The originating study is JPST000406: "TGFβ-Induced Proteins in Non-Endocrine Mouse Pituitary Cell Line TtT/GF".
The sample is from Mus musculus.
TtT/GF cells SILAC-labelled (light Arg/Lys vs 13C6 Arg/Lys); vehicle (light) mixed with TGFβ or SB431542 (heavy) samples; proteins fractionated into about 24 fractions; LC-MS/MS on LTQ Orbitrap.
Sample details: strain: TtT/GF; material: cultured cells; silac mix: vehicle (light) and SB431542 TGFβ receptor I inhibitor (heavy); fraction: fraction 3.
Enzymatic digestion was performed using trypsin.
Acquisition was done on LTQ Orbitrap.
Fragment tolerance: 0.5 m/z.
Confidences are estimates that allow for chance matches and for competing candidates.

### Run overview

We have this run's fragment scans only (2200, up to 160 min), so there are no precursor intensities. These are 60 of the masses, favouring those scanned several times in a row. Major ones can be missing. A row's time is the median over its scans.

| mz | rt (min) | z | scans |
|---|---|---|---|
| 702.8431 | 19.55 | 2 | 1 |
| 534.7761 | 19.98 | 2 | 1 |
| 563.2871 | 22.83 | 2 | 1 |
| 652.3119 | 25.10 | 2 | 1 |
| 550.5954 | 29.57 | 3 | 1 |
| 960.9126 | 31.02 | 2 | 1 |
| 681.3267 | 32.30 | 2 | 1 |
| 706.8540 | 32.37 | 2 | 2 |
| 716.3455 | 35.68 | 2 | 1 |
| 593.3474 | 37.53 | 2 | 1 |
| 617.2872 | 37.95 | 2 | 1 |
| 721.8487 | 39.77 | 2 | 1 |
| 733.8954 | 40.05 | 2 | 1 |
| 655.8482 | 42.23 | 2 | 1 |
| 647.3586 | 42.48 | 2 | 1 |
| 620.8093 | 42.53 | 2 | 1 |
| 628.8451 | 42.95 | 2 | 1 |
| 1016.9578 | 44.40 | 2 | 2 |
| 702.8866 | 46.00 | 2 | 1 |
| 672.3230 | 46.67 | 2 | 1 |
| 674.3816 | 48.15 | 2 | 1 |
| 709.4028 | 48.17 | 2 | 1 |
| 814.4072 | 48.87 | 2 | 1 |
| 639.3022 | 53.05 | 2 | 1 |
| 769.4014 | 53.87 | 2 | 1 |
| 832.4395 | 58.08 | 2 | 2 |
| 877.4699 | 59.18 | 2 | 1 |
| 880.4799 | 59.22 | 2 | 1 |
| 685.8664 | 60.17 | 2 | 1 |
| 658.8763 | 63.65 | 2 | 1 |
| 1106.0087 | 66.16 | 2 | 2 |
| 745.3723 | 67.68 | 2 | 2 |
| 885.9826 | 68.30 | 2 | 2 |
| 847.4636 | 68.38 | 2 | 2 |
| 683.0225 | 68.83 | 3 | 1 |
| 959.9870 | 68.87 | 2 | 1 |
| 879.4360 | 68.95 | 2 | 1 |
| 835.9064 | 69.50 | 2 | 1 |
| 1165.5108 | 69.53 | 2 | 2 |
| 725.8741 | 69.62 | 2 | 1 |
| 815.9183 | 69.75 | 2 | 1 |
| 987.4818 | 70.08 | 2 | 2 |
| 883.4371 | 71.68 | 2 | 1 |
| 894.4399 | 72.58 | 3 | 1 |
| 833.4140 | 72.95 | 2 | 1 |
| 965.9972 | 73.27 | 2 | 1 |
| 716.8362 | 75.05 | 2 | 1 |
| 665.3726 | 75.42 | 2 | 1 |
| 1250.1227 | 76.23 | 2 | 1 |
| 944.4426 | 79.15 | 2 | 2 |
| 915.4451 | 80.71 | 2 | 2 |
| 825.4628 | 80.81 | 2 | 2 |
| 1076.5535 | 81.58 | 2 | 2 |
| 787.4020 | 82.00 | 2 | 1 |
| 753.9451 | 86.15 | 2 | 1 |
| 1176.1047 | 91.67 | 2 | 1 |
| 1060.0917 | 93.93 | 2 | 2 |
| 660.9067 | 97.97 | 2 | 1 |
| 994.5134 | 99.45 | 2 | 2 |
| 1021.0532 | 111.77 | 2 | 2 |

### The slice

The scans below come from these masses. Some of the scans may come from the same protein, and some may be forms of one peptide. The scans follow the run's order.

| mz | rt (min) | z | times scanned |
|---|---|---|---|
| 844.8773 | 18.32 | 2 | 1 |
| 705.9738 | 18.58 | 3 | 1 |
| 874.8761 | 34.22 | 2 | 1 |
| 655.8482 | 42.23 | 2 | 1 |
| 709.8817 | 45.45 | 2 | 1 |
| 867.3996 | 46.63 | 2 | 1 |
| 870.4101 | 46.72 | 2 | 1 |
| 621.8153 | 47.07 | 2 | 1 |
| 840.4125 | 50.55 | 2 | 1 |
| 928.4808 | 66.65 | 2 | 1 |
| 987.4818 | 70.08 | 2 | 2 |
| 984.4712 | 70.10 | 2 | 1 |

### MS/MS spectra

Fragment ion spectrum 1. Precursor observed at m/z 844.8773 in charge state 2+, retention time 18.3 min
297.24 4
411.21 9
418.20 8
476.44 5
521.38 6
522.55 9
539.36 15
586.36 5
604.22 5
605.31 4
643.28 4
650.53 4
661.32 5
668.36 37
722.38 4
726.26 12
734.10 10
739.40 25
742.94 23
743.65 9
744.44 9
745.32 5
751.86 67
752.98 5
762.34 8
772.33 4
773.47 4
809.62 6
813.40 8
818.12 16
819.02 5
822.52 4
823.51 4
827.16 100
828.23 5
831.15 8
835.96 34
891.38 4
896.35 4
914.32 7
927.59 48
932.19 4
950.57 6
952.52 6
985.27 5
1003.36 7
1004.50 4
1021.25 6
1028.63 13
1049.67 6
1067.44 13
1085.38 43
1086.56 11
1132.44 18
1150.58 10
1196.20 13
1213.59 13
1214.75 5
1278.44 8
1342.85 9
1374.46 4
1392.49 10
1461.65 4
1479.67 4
Best candidate: SVC[Carbamidomethyl]EQGTSTAEQNSGK[Label:13C(6)] [almost certain, 99%]
Protein: TP53-binding protein 1 (Tp53bp1, P70399)
Ion assignments:
297.24: y3 +SGK[Label:13C(6)]
411.21: y4 +N
539.36: y5 +Q
668.36: y6 +E
739.40: y7 +A
927.59: y9 +ST
1028.63: y10 +T
1085.38: y11 +G
1213.59: y12 +Q
1342.85: y13 +E
751.86: y14²⁺ +C[Carbamidomethyl]
604.22: b5
661.32: b6 +G
762.34: b7 +T
950.57: b9 +ST
1150.58: b11 +AE
1278.44: b12 +Q
1392.49: b13 +N
1479.67: b14 +S
521.38: y5-H2O
722.38: y7-NH3
822.52: y8-H2O
1067.44: y11-H2O
742.94: y14-H2O²⁺
586.36: b5-H2O
643.28: b6-H2O
744.44: b7-H2O
1003.36: b10-H2O
1132.44: b11-H2O
1374.46: b13-H2O
1461.65: b14-H2O
835.96: parent-H2O²⁺
1086.56: y11+i
1214.75: y12+i

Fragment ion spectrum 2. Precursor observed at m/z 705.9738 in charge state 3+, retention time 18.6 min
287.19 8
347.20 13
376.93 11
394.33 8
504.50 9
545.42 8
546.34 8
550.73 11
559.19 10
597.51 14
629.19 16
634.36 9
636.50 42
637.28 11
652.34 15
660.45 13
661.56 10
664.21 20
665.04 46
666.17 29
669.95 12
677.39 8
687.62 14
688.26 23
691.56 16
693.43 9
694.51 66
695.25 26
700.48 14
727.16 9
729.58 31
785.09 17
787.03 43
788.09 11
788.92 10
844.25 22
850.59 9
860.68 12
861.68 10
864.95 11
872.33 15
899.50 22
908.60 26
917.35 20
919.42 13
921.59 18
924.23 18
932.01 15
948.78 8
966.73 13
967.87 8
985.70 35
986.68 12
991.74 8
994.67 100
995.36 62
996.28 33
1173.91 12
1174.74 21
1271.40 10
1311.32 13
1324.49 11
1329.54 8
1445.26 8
Best candidate: KGDEDDKGPPC[Carbamidomethyl]GPVNC[Carbamidomethyl]NEK [almost certain, 99%]
Protein: Proteasome activator complex subunit 1 (Psme1, P97371)
Ion assignments:
664.21: y5
917.35: y8 +GPV
1271.40: y11 +PPC[Carbamidomethyl]
636.50: y11²⁺
665.04: y12²⁺ +G
844.25: y15²⁺ +DDK
908.60: y16²⁺ +E
994.67: y18²⁺ +GD
629.19: b12²⁺
677.39: b13²⁺ +P
727.16: b14²⁺ +V
985.70: b18²⁺
899.50: y16-H2O²⁺ or y8-H2O

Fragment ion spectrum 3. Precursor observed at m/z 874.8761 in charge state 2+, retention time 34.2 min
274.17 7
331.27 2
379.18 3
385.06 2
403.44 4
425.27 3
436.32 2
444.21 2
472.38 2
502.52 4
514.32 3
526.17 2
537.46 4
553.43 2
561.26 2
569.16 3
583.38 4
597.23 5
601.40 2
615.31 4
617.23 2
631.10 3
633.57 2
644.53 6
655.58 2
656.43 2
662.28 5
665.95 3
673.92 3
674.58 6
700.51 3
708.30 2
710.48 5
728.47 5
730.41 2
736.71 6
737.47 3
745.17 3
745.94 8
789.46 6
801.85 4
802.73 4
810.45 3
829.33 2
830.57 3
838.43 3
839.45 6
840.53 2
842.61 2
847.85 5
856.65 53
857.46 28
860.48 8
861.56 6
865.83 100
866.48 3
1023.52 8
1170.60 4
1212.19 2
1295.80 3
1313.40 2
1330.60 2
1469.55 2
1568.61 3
Best candidate: EEC[Carbamidomethyl]C[Carbamidomethyl]FYADHTGVVR[Label:13C(6)] [almost certain, 99%]
Protein: MLV-related proviral Env polyprotein (P10404)
Ion assignments:
379.18: y3 +VVR[Label:13C(6)]
436.32: y4 +G
537.46: y5 +T
789.46: y7 +DH
860.48: y8 +A
1023.52: y9 +Y
1170.60: y10 +F
1330.60: y11 +C[Carbamidomethyl]
665.95: y11²⁺
745.94: y12²⁺ +C[Carbamidomethyl]
810.45: y13²⁺ +E
1313.40: b10
1469.55: b12 +GV
1568.61: b13 +V
561.26: b4-H2O
708.30: b5-H2O
865.83: parent-H2O²⁺

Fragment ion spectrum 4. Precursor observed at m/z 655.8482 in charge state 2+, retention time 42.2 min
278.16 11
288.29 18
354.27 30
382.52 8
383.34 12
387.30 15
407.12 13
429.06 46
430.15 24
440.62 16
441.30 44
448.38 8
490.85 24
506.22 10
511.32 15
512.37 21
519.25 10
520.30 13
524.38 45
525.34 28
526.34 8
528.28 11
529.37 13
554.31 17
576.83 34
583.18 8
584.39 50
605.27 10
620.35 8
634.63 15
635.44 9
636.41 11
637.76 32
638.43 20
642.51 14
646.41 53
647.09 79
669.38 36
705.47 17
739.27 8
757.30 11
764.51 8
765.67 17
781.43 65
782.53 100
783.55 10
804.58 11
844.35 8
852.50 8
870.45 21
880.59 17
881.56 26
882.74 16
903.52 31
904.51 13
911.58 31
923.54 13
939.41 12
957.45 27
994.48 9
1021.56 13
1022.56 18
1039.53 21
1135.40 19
Best candidate: ASLQELDLSSNK[Label:13C(6)] [almost certain, 99%]
Protein: Ribonuclease inhibitor (Rnh1, Q91VI7)
Ion assignments:
354.27: y3 +SNK[Label:13C(6)]
441.30: y4 +S
554.31: y5 +L
669.38: y6 +D
782.53: y7 +L
911.58: y8 +E
1039.53: y9 +Q
520.30: y9²⁺
576.83: y10²⁺ +L
620.35: y11²⁺ +S
529.37: b5
642.51: b6 +L
757.30: b7 +D
870.45: b8 +L
957.45: b9 +S
764.51: y7-H2O
1021.56: y9-H2O
1022.56: y9-NH3
511.32: b5-H2O
512.37: b5-NH3
739.27: b7-H2O
852.50: b8-H2O
647.09: parent-H2O²⁺
783.55: y7+i

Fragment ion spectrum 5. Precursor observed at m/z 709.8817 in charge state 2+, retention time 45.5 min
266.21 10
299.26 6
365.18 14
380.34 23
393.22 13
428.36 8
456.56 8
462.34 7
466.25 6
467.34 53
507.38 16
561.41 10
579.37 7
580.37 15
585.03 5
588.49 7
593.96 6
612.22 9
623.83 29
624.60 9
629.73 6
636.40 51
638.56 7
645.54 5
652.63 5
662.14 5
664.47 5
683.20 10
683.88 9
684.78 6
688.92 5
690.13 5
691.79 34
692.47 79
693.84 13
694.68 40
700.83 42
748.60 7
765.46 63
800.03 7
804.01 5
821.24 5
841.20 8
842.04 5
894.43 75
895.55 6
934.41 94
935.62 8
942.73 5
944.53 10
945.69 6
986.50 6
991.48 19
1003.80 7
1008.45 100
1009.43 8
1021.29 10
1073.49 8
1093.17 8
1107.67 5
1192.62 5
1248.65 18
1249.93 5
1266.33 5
Best candidate: EPALNEANLSNLK[Label:13C(6)] [almost certain, 99%]
Protein: Proteasome activator complex subunit 1 (Psme1, P97371)
Ion assignments:
266.21: y2 +LK[Label:13C(6)]
380.34: y3 +N
467.34: y4 +S
580.37: y5 +L
694.68: y6 +N
765.46: y7 +A
894.43: y8 +E
1008.45: y9 +N
561.41: y10²⁺ +L
1192.62: y11 +A
645.54: y12²⁺ +P
991.48: y9-NH3
393.22: b4-H2O
507.38: b5-H2O
821.24: b8-H2O
934.41: b9-H2O
1248.65: b12-H2O
636.40: b6-H2O or y12-H2O²⁺
700.83: parent-H2O²⁺
895.55: y8+i
1009.43: y9+i

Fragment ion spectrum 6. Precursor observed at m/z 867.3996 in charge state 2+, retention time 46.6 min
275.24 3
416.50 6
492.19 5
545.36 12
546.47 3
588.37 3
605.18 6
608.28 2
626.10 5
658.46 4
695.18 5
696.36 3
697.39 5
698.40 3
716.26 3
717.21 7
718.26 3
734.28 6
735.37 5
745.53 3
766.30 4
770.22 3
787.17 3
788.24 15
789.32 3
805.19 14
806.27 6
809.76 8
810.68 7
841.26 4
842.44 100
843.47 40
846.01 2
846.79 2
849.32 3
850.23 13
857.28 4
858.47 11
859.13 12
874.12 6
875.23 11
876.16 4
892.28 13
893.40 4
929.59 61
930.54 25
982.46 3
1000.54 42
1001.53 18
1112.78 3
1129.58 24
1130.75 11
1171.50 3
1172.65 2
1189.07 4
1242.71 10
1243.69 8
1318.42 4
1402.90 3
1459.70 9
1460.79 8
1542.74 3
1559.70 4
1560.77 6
Best candidate: NC[Carbamidomethyl]GC[Carbamidomethyl]LEASPSLEQLR [almost certain, 99%]
Protein: Arginine--tRNA ligase, cytoplasmic (Rars1, Q9D0I9)
Ion assignments:
545.36: y4
658.46: y5 +L
745.53: y6 +S
842.44: y7 +P
929.59: y8 +S
1000.54: y9 +A
1129.58: y10 +E
1242.71: y11 +L
1459.70: y13 +GC[Carbamidomethyl]
492.19: b4
605.18: b5 +L
734.28: b6 +E
805.19: b7 +A
892.28: b8 +S
1318.42: b12
1559.70: b14 +QL
982.46: y9-H2O
716.26: b6-H2O
717.21: b6-NH3
788.24: b7-NH3
875.23: b8-NH3
1171.50: b11-H2O
1542.74: b14-NH3
858.47: parent-H2O²⁺
546.47: y4+i
718.26: b6-NH3+i
789.32: b7-NH3+i
806.27: b7+i
843.47: y7+i
876.16: b8-NH3+i
893.40: b8+i
930.54: y8+i
1001.53: y9+i
1130.75: y10+i
1172.65: b11-H2O+i
1243.69: y11+i
1460.79: y13+i

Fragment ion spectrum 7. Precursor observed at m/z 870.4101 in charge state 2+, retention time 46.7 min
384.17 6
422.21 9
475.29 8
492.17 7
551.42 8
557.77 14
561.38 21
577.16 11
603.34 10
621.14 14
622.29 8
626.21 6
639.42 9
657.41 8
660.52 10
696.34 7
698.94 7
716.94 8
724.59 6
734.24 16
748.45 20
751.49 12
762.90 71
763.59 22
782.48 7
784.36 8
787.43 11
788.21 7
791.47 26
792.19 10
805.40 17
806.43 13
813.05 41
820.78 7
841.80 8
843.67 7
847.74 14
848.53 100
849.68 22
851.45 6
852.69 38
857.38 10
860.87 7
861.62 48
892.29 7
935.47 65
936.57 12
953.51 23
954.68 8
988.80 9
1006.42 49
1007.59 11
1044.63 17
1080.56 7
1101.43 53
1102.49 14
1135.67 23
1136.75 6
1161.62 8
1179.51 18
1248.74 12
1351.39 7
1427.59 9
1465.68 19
Compared with scan 6, this peptide measures about 6.02 Da heavier. The peaks in common include scan 6's b4, b6, b7 and b8. Shifted by that mass: that scan's y4 to 551.42, y6 to 751.49, y7 to 848.53, y8 to 935.47, y9 to 1006.42.
Best candidate: NC[Carbamidomethyl]GC[Carbamidomethyl]LEASPSLEQLR[Label:13C(6)] [almost certain, 99%]
Protein: Arginine--tRNA ligase, cytoplasmic (Rars1, Q9D0I9)
Ion assignments:
422.21: y3 +QLR[Label:13C(6)]
551.42: y4 +E
751.49: y6 +SL
848.53: y7 +P
935.47: y8 +S
1006.42: y9 +A
1135.67: y10 +E
1248.74: y11 +L
1465.68: y13 +GC[Carbamidomethyl]
492.17: b4
734.24: b6 +LE
805.40: b7 +A
892.29: b8 +S
724.59: y13-H2O²⁺
475.29: b4-NH3
577.16: a5
861.62: parent-H2O²⁺
849.68: y7+i
936.57: y8+i
1007.59: y9+i
1136.75: y10+i

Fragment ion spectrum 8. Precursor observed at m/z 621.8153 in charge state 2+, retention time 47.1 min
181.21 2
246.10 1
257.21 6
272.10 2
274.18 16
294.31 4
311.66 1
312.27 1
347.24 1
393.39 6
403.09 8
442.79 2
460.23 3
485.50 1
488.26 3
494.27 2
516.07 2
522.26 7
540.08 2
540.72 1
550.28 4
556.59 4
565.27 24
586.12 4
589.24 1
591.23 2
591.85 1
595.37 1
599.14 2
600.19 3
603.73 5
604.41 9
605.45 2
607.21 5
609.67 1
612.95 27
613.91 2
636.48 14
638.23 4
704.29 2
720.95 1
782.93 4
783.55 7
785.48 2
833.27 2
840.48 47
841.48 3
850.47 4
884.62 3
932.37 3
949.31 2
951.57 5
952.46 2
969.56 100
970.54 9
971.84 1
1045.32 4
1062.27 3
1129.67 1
Best candidate: LC[Carbamidomethyl]EGFNEVLR[Label:13C(6)] [almost certain, 99%]
Protein: Coiled-coil-helix-coiled-coil-helix domain-containing protein 2 (Chchd2, Q9D1L0)
Ion assignments:
181.21: y1 +R[Label:13C(6)]
294.31: y2 +L
393.39: y3 +V
522.26: y4 +E
636.48: y5 +N
783.55: y6 +F
840.48: y7 +G
969.56: y8 +E
565.27: y9²⁺ +C[Carbamidomethyl]
274.18: b2 +LC[Carbamidomethyl]
403.09: b3 +E
460.23: b4 +G
607.21: b5 +F
850.47: b7 +NE
951.57: y8-H2O
833.27: b7-NH3
932.37: b8-NH3
612.95: parent-H2O²⁺
841.48: y7+i
970.54: y8+i

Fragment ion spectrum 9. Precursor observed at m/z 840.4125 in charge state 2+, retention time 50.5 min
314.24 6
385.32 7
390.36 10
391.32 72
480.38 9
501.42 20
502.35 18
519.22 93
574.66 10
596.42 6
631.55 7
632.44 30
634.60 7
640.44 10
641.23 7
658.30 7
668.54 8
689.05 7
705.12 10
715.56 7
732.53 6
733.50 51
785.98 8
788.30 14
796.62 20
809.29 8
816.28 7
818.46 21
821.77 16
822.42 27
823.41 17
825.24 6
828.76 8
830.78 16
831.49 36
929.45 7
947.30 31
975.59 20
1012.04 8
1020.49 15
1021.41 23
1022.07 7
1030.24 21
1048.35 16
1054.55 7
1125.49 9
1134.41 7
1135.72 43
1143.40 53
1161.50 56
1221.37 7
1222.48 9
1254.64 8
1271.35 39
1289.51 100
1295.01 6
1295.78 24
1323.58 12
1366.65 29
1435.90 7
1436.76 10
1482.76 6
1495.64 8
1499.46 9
Best candidate: SPEAC[Carbamidomethyl]C[Carbamidomethyl]ELTLQPLR[Label:13C(6)] [almost certain, 99%]
Protein: Uroporphyrinogen decarboxylase (Urod, P70697)
Ion assignments:
391.32: y3 +PLR[Label:13C(6)]
519.22: y4 +Q
632.44: y5 +L
733.50: y6 +T
975.59: y8 +EL
1135.72: y9 +C[Carbamidomethyl]
1295.78: y10 +C[Carbamidomethyl]
1366.65: y11 +A
1495.64: y12 +E
314.24: b3 +SPE
385.32: b4 +A
705.12: b6 +C[Carbamidomethyl]C[Carbamidomethyl]
947.30: b8 +EL
1048.35: b9 +T
1161.50: b10 +L
1289.51: b11 +Q
501.42: y4-H2O
715.56: y6-H2O
816.28: b7-H2O
929.45: b8-H2O
1143.40: b10-H2O
1482.76: b13-NH3
831.49: parent-H2O²⁺

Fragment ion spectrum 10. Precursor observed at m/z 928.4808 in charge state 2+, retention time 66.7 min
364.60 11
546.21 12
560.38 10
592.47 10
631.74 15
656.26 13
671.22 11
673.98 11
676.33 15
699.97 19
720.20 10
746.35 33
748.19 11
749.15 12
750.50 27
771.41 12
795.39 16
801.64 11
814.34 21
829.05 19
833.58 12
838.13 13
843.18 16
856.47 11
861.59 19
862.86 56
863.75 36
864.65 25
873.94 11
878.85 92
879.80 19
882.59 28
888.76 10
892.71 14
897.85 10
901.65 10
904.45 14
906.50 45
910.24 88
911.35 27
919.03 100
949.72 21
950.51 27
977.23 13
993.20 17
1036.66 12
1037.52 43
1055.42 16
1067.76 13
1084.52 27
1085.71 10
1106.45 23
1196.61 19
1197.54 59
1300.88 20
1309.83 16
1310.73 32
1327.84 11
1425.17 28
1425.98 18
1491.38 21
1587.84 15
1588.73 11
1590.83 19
Best candidate: VPAYDLC[Carbamidomethyl]SAESANLVLK[Label:13C(6)] [almost certain, 99%]
Protein: von Willebrand factor A domain-containing protein 5A (Vwa5a, Q99KC8)
Ion assignments:
592.47: y5
750.50: y7 +SA
950.51: y9 +AE
1037.52: y10 +S
1197.54: y11 +C[Carbamidomethyl]
1310.73: y12 +L
878.85: y16²⁺
546.21: b5
906.50: b8 +LC[Carbamidomethyl]S
1106.45: b10 +AE
1590.83: b15
861.59: y8-H2O
919.03: parent-H2O²⁺

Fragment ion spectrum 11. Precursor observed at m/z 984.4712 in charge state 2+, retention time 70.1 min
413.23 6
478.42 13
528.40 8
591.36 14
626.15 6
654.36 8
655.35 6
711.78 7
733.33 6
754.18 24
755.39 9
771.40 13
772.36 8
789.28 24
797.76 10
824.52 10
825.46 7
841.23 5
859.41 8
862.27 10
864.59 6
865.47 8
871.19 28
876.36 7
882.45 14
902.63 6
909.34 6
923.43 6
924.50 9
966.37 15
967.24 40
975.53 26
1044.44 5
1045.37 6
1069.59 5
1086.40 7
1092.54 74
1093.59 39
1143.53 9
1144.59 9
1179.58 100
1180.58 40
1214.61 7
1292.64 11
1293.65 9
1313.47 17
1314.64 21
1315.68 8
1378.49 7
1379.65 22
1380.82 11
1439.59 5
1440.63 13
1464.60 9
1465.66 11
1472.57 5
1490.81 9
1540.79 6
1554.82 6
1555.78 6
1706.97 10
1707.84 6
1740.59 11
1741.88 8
Best candidate: VQSNC[Carbamidomethyl]SLSPIQYLTDDK [almost certain, 99%]
Protein: von Willebrand factor A domain-containing protein 5A (Vwa5a, Q99KC8)
Ion assignments:
478.42: y4
591.36: y5 +L
754.18: y6 +Y
882.45: y7 +Q
1092.54: y9 +PI
1179.58: y10 +S
1292.64: y11 +L
1379.65: y12 +S
1740.59: y15 +SNC[Carbamidomethyl]
871.19: y15²⁺
789.28: b7
876.36: b8 +S
1086.40: b10 +PI
1214.61: b11 +Q
1490.81: b13 +YL
1706.97: b15 +TD
864.59: y7-H2O
865.47: y7-NH3
771.40: b7-H2O
859.41: b8-NH3
1069.59: b10-NH3
1472.57: b13-H2O
975.53: parent-H2O²⁺
1093.59: y9+i
1180.58: y10+i
1293.65: y11+i
1380.82: y12+i
1707.84: b15+i

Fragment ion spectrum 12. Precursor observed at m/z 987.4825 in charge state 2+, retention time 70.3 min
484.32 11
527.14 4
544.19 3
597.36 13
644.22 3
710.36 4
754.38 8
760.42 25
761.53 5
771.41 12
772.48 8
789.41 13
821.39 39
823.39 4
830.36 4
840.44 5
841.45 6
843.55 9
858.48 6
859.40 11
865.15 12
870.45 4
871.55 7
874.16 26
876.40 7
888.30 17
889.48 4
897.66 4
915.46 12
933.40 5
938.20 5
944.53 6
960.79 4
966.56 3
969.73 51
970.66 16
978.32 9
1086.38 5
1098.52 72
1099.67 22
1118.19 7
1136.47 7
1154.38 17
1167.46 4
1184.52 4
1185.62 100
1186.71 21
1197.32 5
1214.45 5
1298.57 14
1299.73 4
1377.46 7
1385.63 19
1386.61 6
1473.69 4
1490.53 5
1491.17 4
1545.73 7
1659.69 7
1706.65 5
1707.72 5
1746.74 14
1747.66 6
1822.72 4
Relative to scan 11, the neutral mass is about 6.02 Da heavier. The peaks in common include scan 11's b7, b8, b10, b11, b13 and b15. Shifted by that mass: that scan's y4 to 484.32, y5 to 597.36, y6 to 760.42, y7 to 888.30, y9 to 1098.52.
Best candidate: VQSNC[Carbamidomethyl]SLSPIQYLTDDK[Label:13C(6)] [almost certain, 99%]
Protein: von Willebrand factor A domain-containing protein 5A (Vwa5a, Q99KC8)
Ion assignments:
484.32: y4
597.36: y5 +L
760.42: y6 +Y
888.30: y7 +Q
1098.52: y9 +PI
1185.62: y10 +S
1298.57: y11 +L
1385.63: y12 +S
1545.73: y13 +C[Carbamidomethyl]
1659.69: y14 +N
830.36: y14²⁺
1746.74: y15 +S
874.16: y15²⁺
938.20: y16²⁺ +Q
789.41: b7
876.40: b8 +S
1086.38: b10 +PI
1214.45: b11 +Q
1377.46: b12 +Y
1490.53: b13 +L
1706.65: b15 +TD
870.45: y7-H2O
1167.46: y10-H2O
821.39: y14-H2O²⁺
865.15: y15-H2O²⁺
771.41: b7-H2O
858.48: b8-H2O
859.40: b8-NH3
1473.69: b13-NH3
978.32: parent-H2O²⁺
761.53: y6+i
889.48: y7+i
1099.67: y9+i
1186.71: y10+i
1299.73: y11+i
1386.61: y12+i
1707.72: b15+i
1747.66: y15+i

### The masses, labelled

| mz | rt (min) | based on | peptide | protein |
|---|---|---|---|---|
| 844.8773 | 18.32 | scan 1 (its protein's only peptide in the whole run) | SVC[Carbamidomethyl]EQGTSTAEQNSGK[Label:13C(6)] | Tp53bp1 (rests on one peptide) |
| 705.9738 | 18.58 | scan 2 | KGDEDDKGPPC[Carbamidomethyl]GPVNC[Carbamidomethyl]NEK | Psme1 |
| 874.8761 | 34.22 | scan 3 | EEC[Carbamidomethyl]C[Carbamidomethyl]FYADHTGVVR[Label:13C(6)] | MLV-related proviral Env polyprotein (P10404) |
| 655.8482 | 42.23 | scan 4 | ASLQELDLSSNK[Label:13C(6)] | Rnh1 |
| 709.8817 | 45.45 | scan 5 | EPALNEANLSNLK[Label:13C(6)] | Psme1 |
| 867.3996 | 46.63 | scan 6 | NC[Carbamidomethyl]GC[Carbamidomethyl]LEASPSLEQLR | Rars1 |
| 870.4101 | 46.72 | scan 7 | NC[Carbamidomethyl]GC[Carbamidomethyl]LEASPSLEQLR[Label:13C(6)] | Rars1 |
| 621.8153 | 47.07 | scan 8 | LC[Carbamidomethyl]EGFNEVLR[Label:13C(6)] | Chchd2 |
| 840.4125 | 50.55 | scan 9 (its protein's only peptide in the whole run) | SPEAC[Carbamidomethyl]C[Carbamidomethyl]ELTLQPLR[Label:13C(6)] | Urod (rests on one peptide) |
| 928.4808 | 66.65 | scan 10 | VPAYDLC[Carbamidomethyl]SAESANLVLK[Label:13C(6)] | Vwa5a |
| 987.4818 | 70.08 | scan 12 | VQSNC[Carbamidomethyl]SLSPIQYLTDDK[Label:13C(6)] | Vwa5a |
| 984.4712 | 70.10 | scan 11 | VQSNC[Carbamidomethyl]SLSPIQYLTDDK | Vwa5a |

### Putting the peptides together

- Scans 2 and 5: 2 peptides of Proteasome activator complex subunit 1 (Psme1, P97371). These scans cover residues 46-58 and 91-109 of its 249 residues.
- Scans 10, 11 and 12: 2 peptides of von Willebrand factor A domain-containing protein 5A (Vwa5a, Q99KC8). These scans cover residues 195-211 and 639-655 of its 793 residues.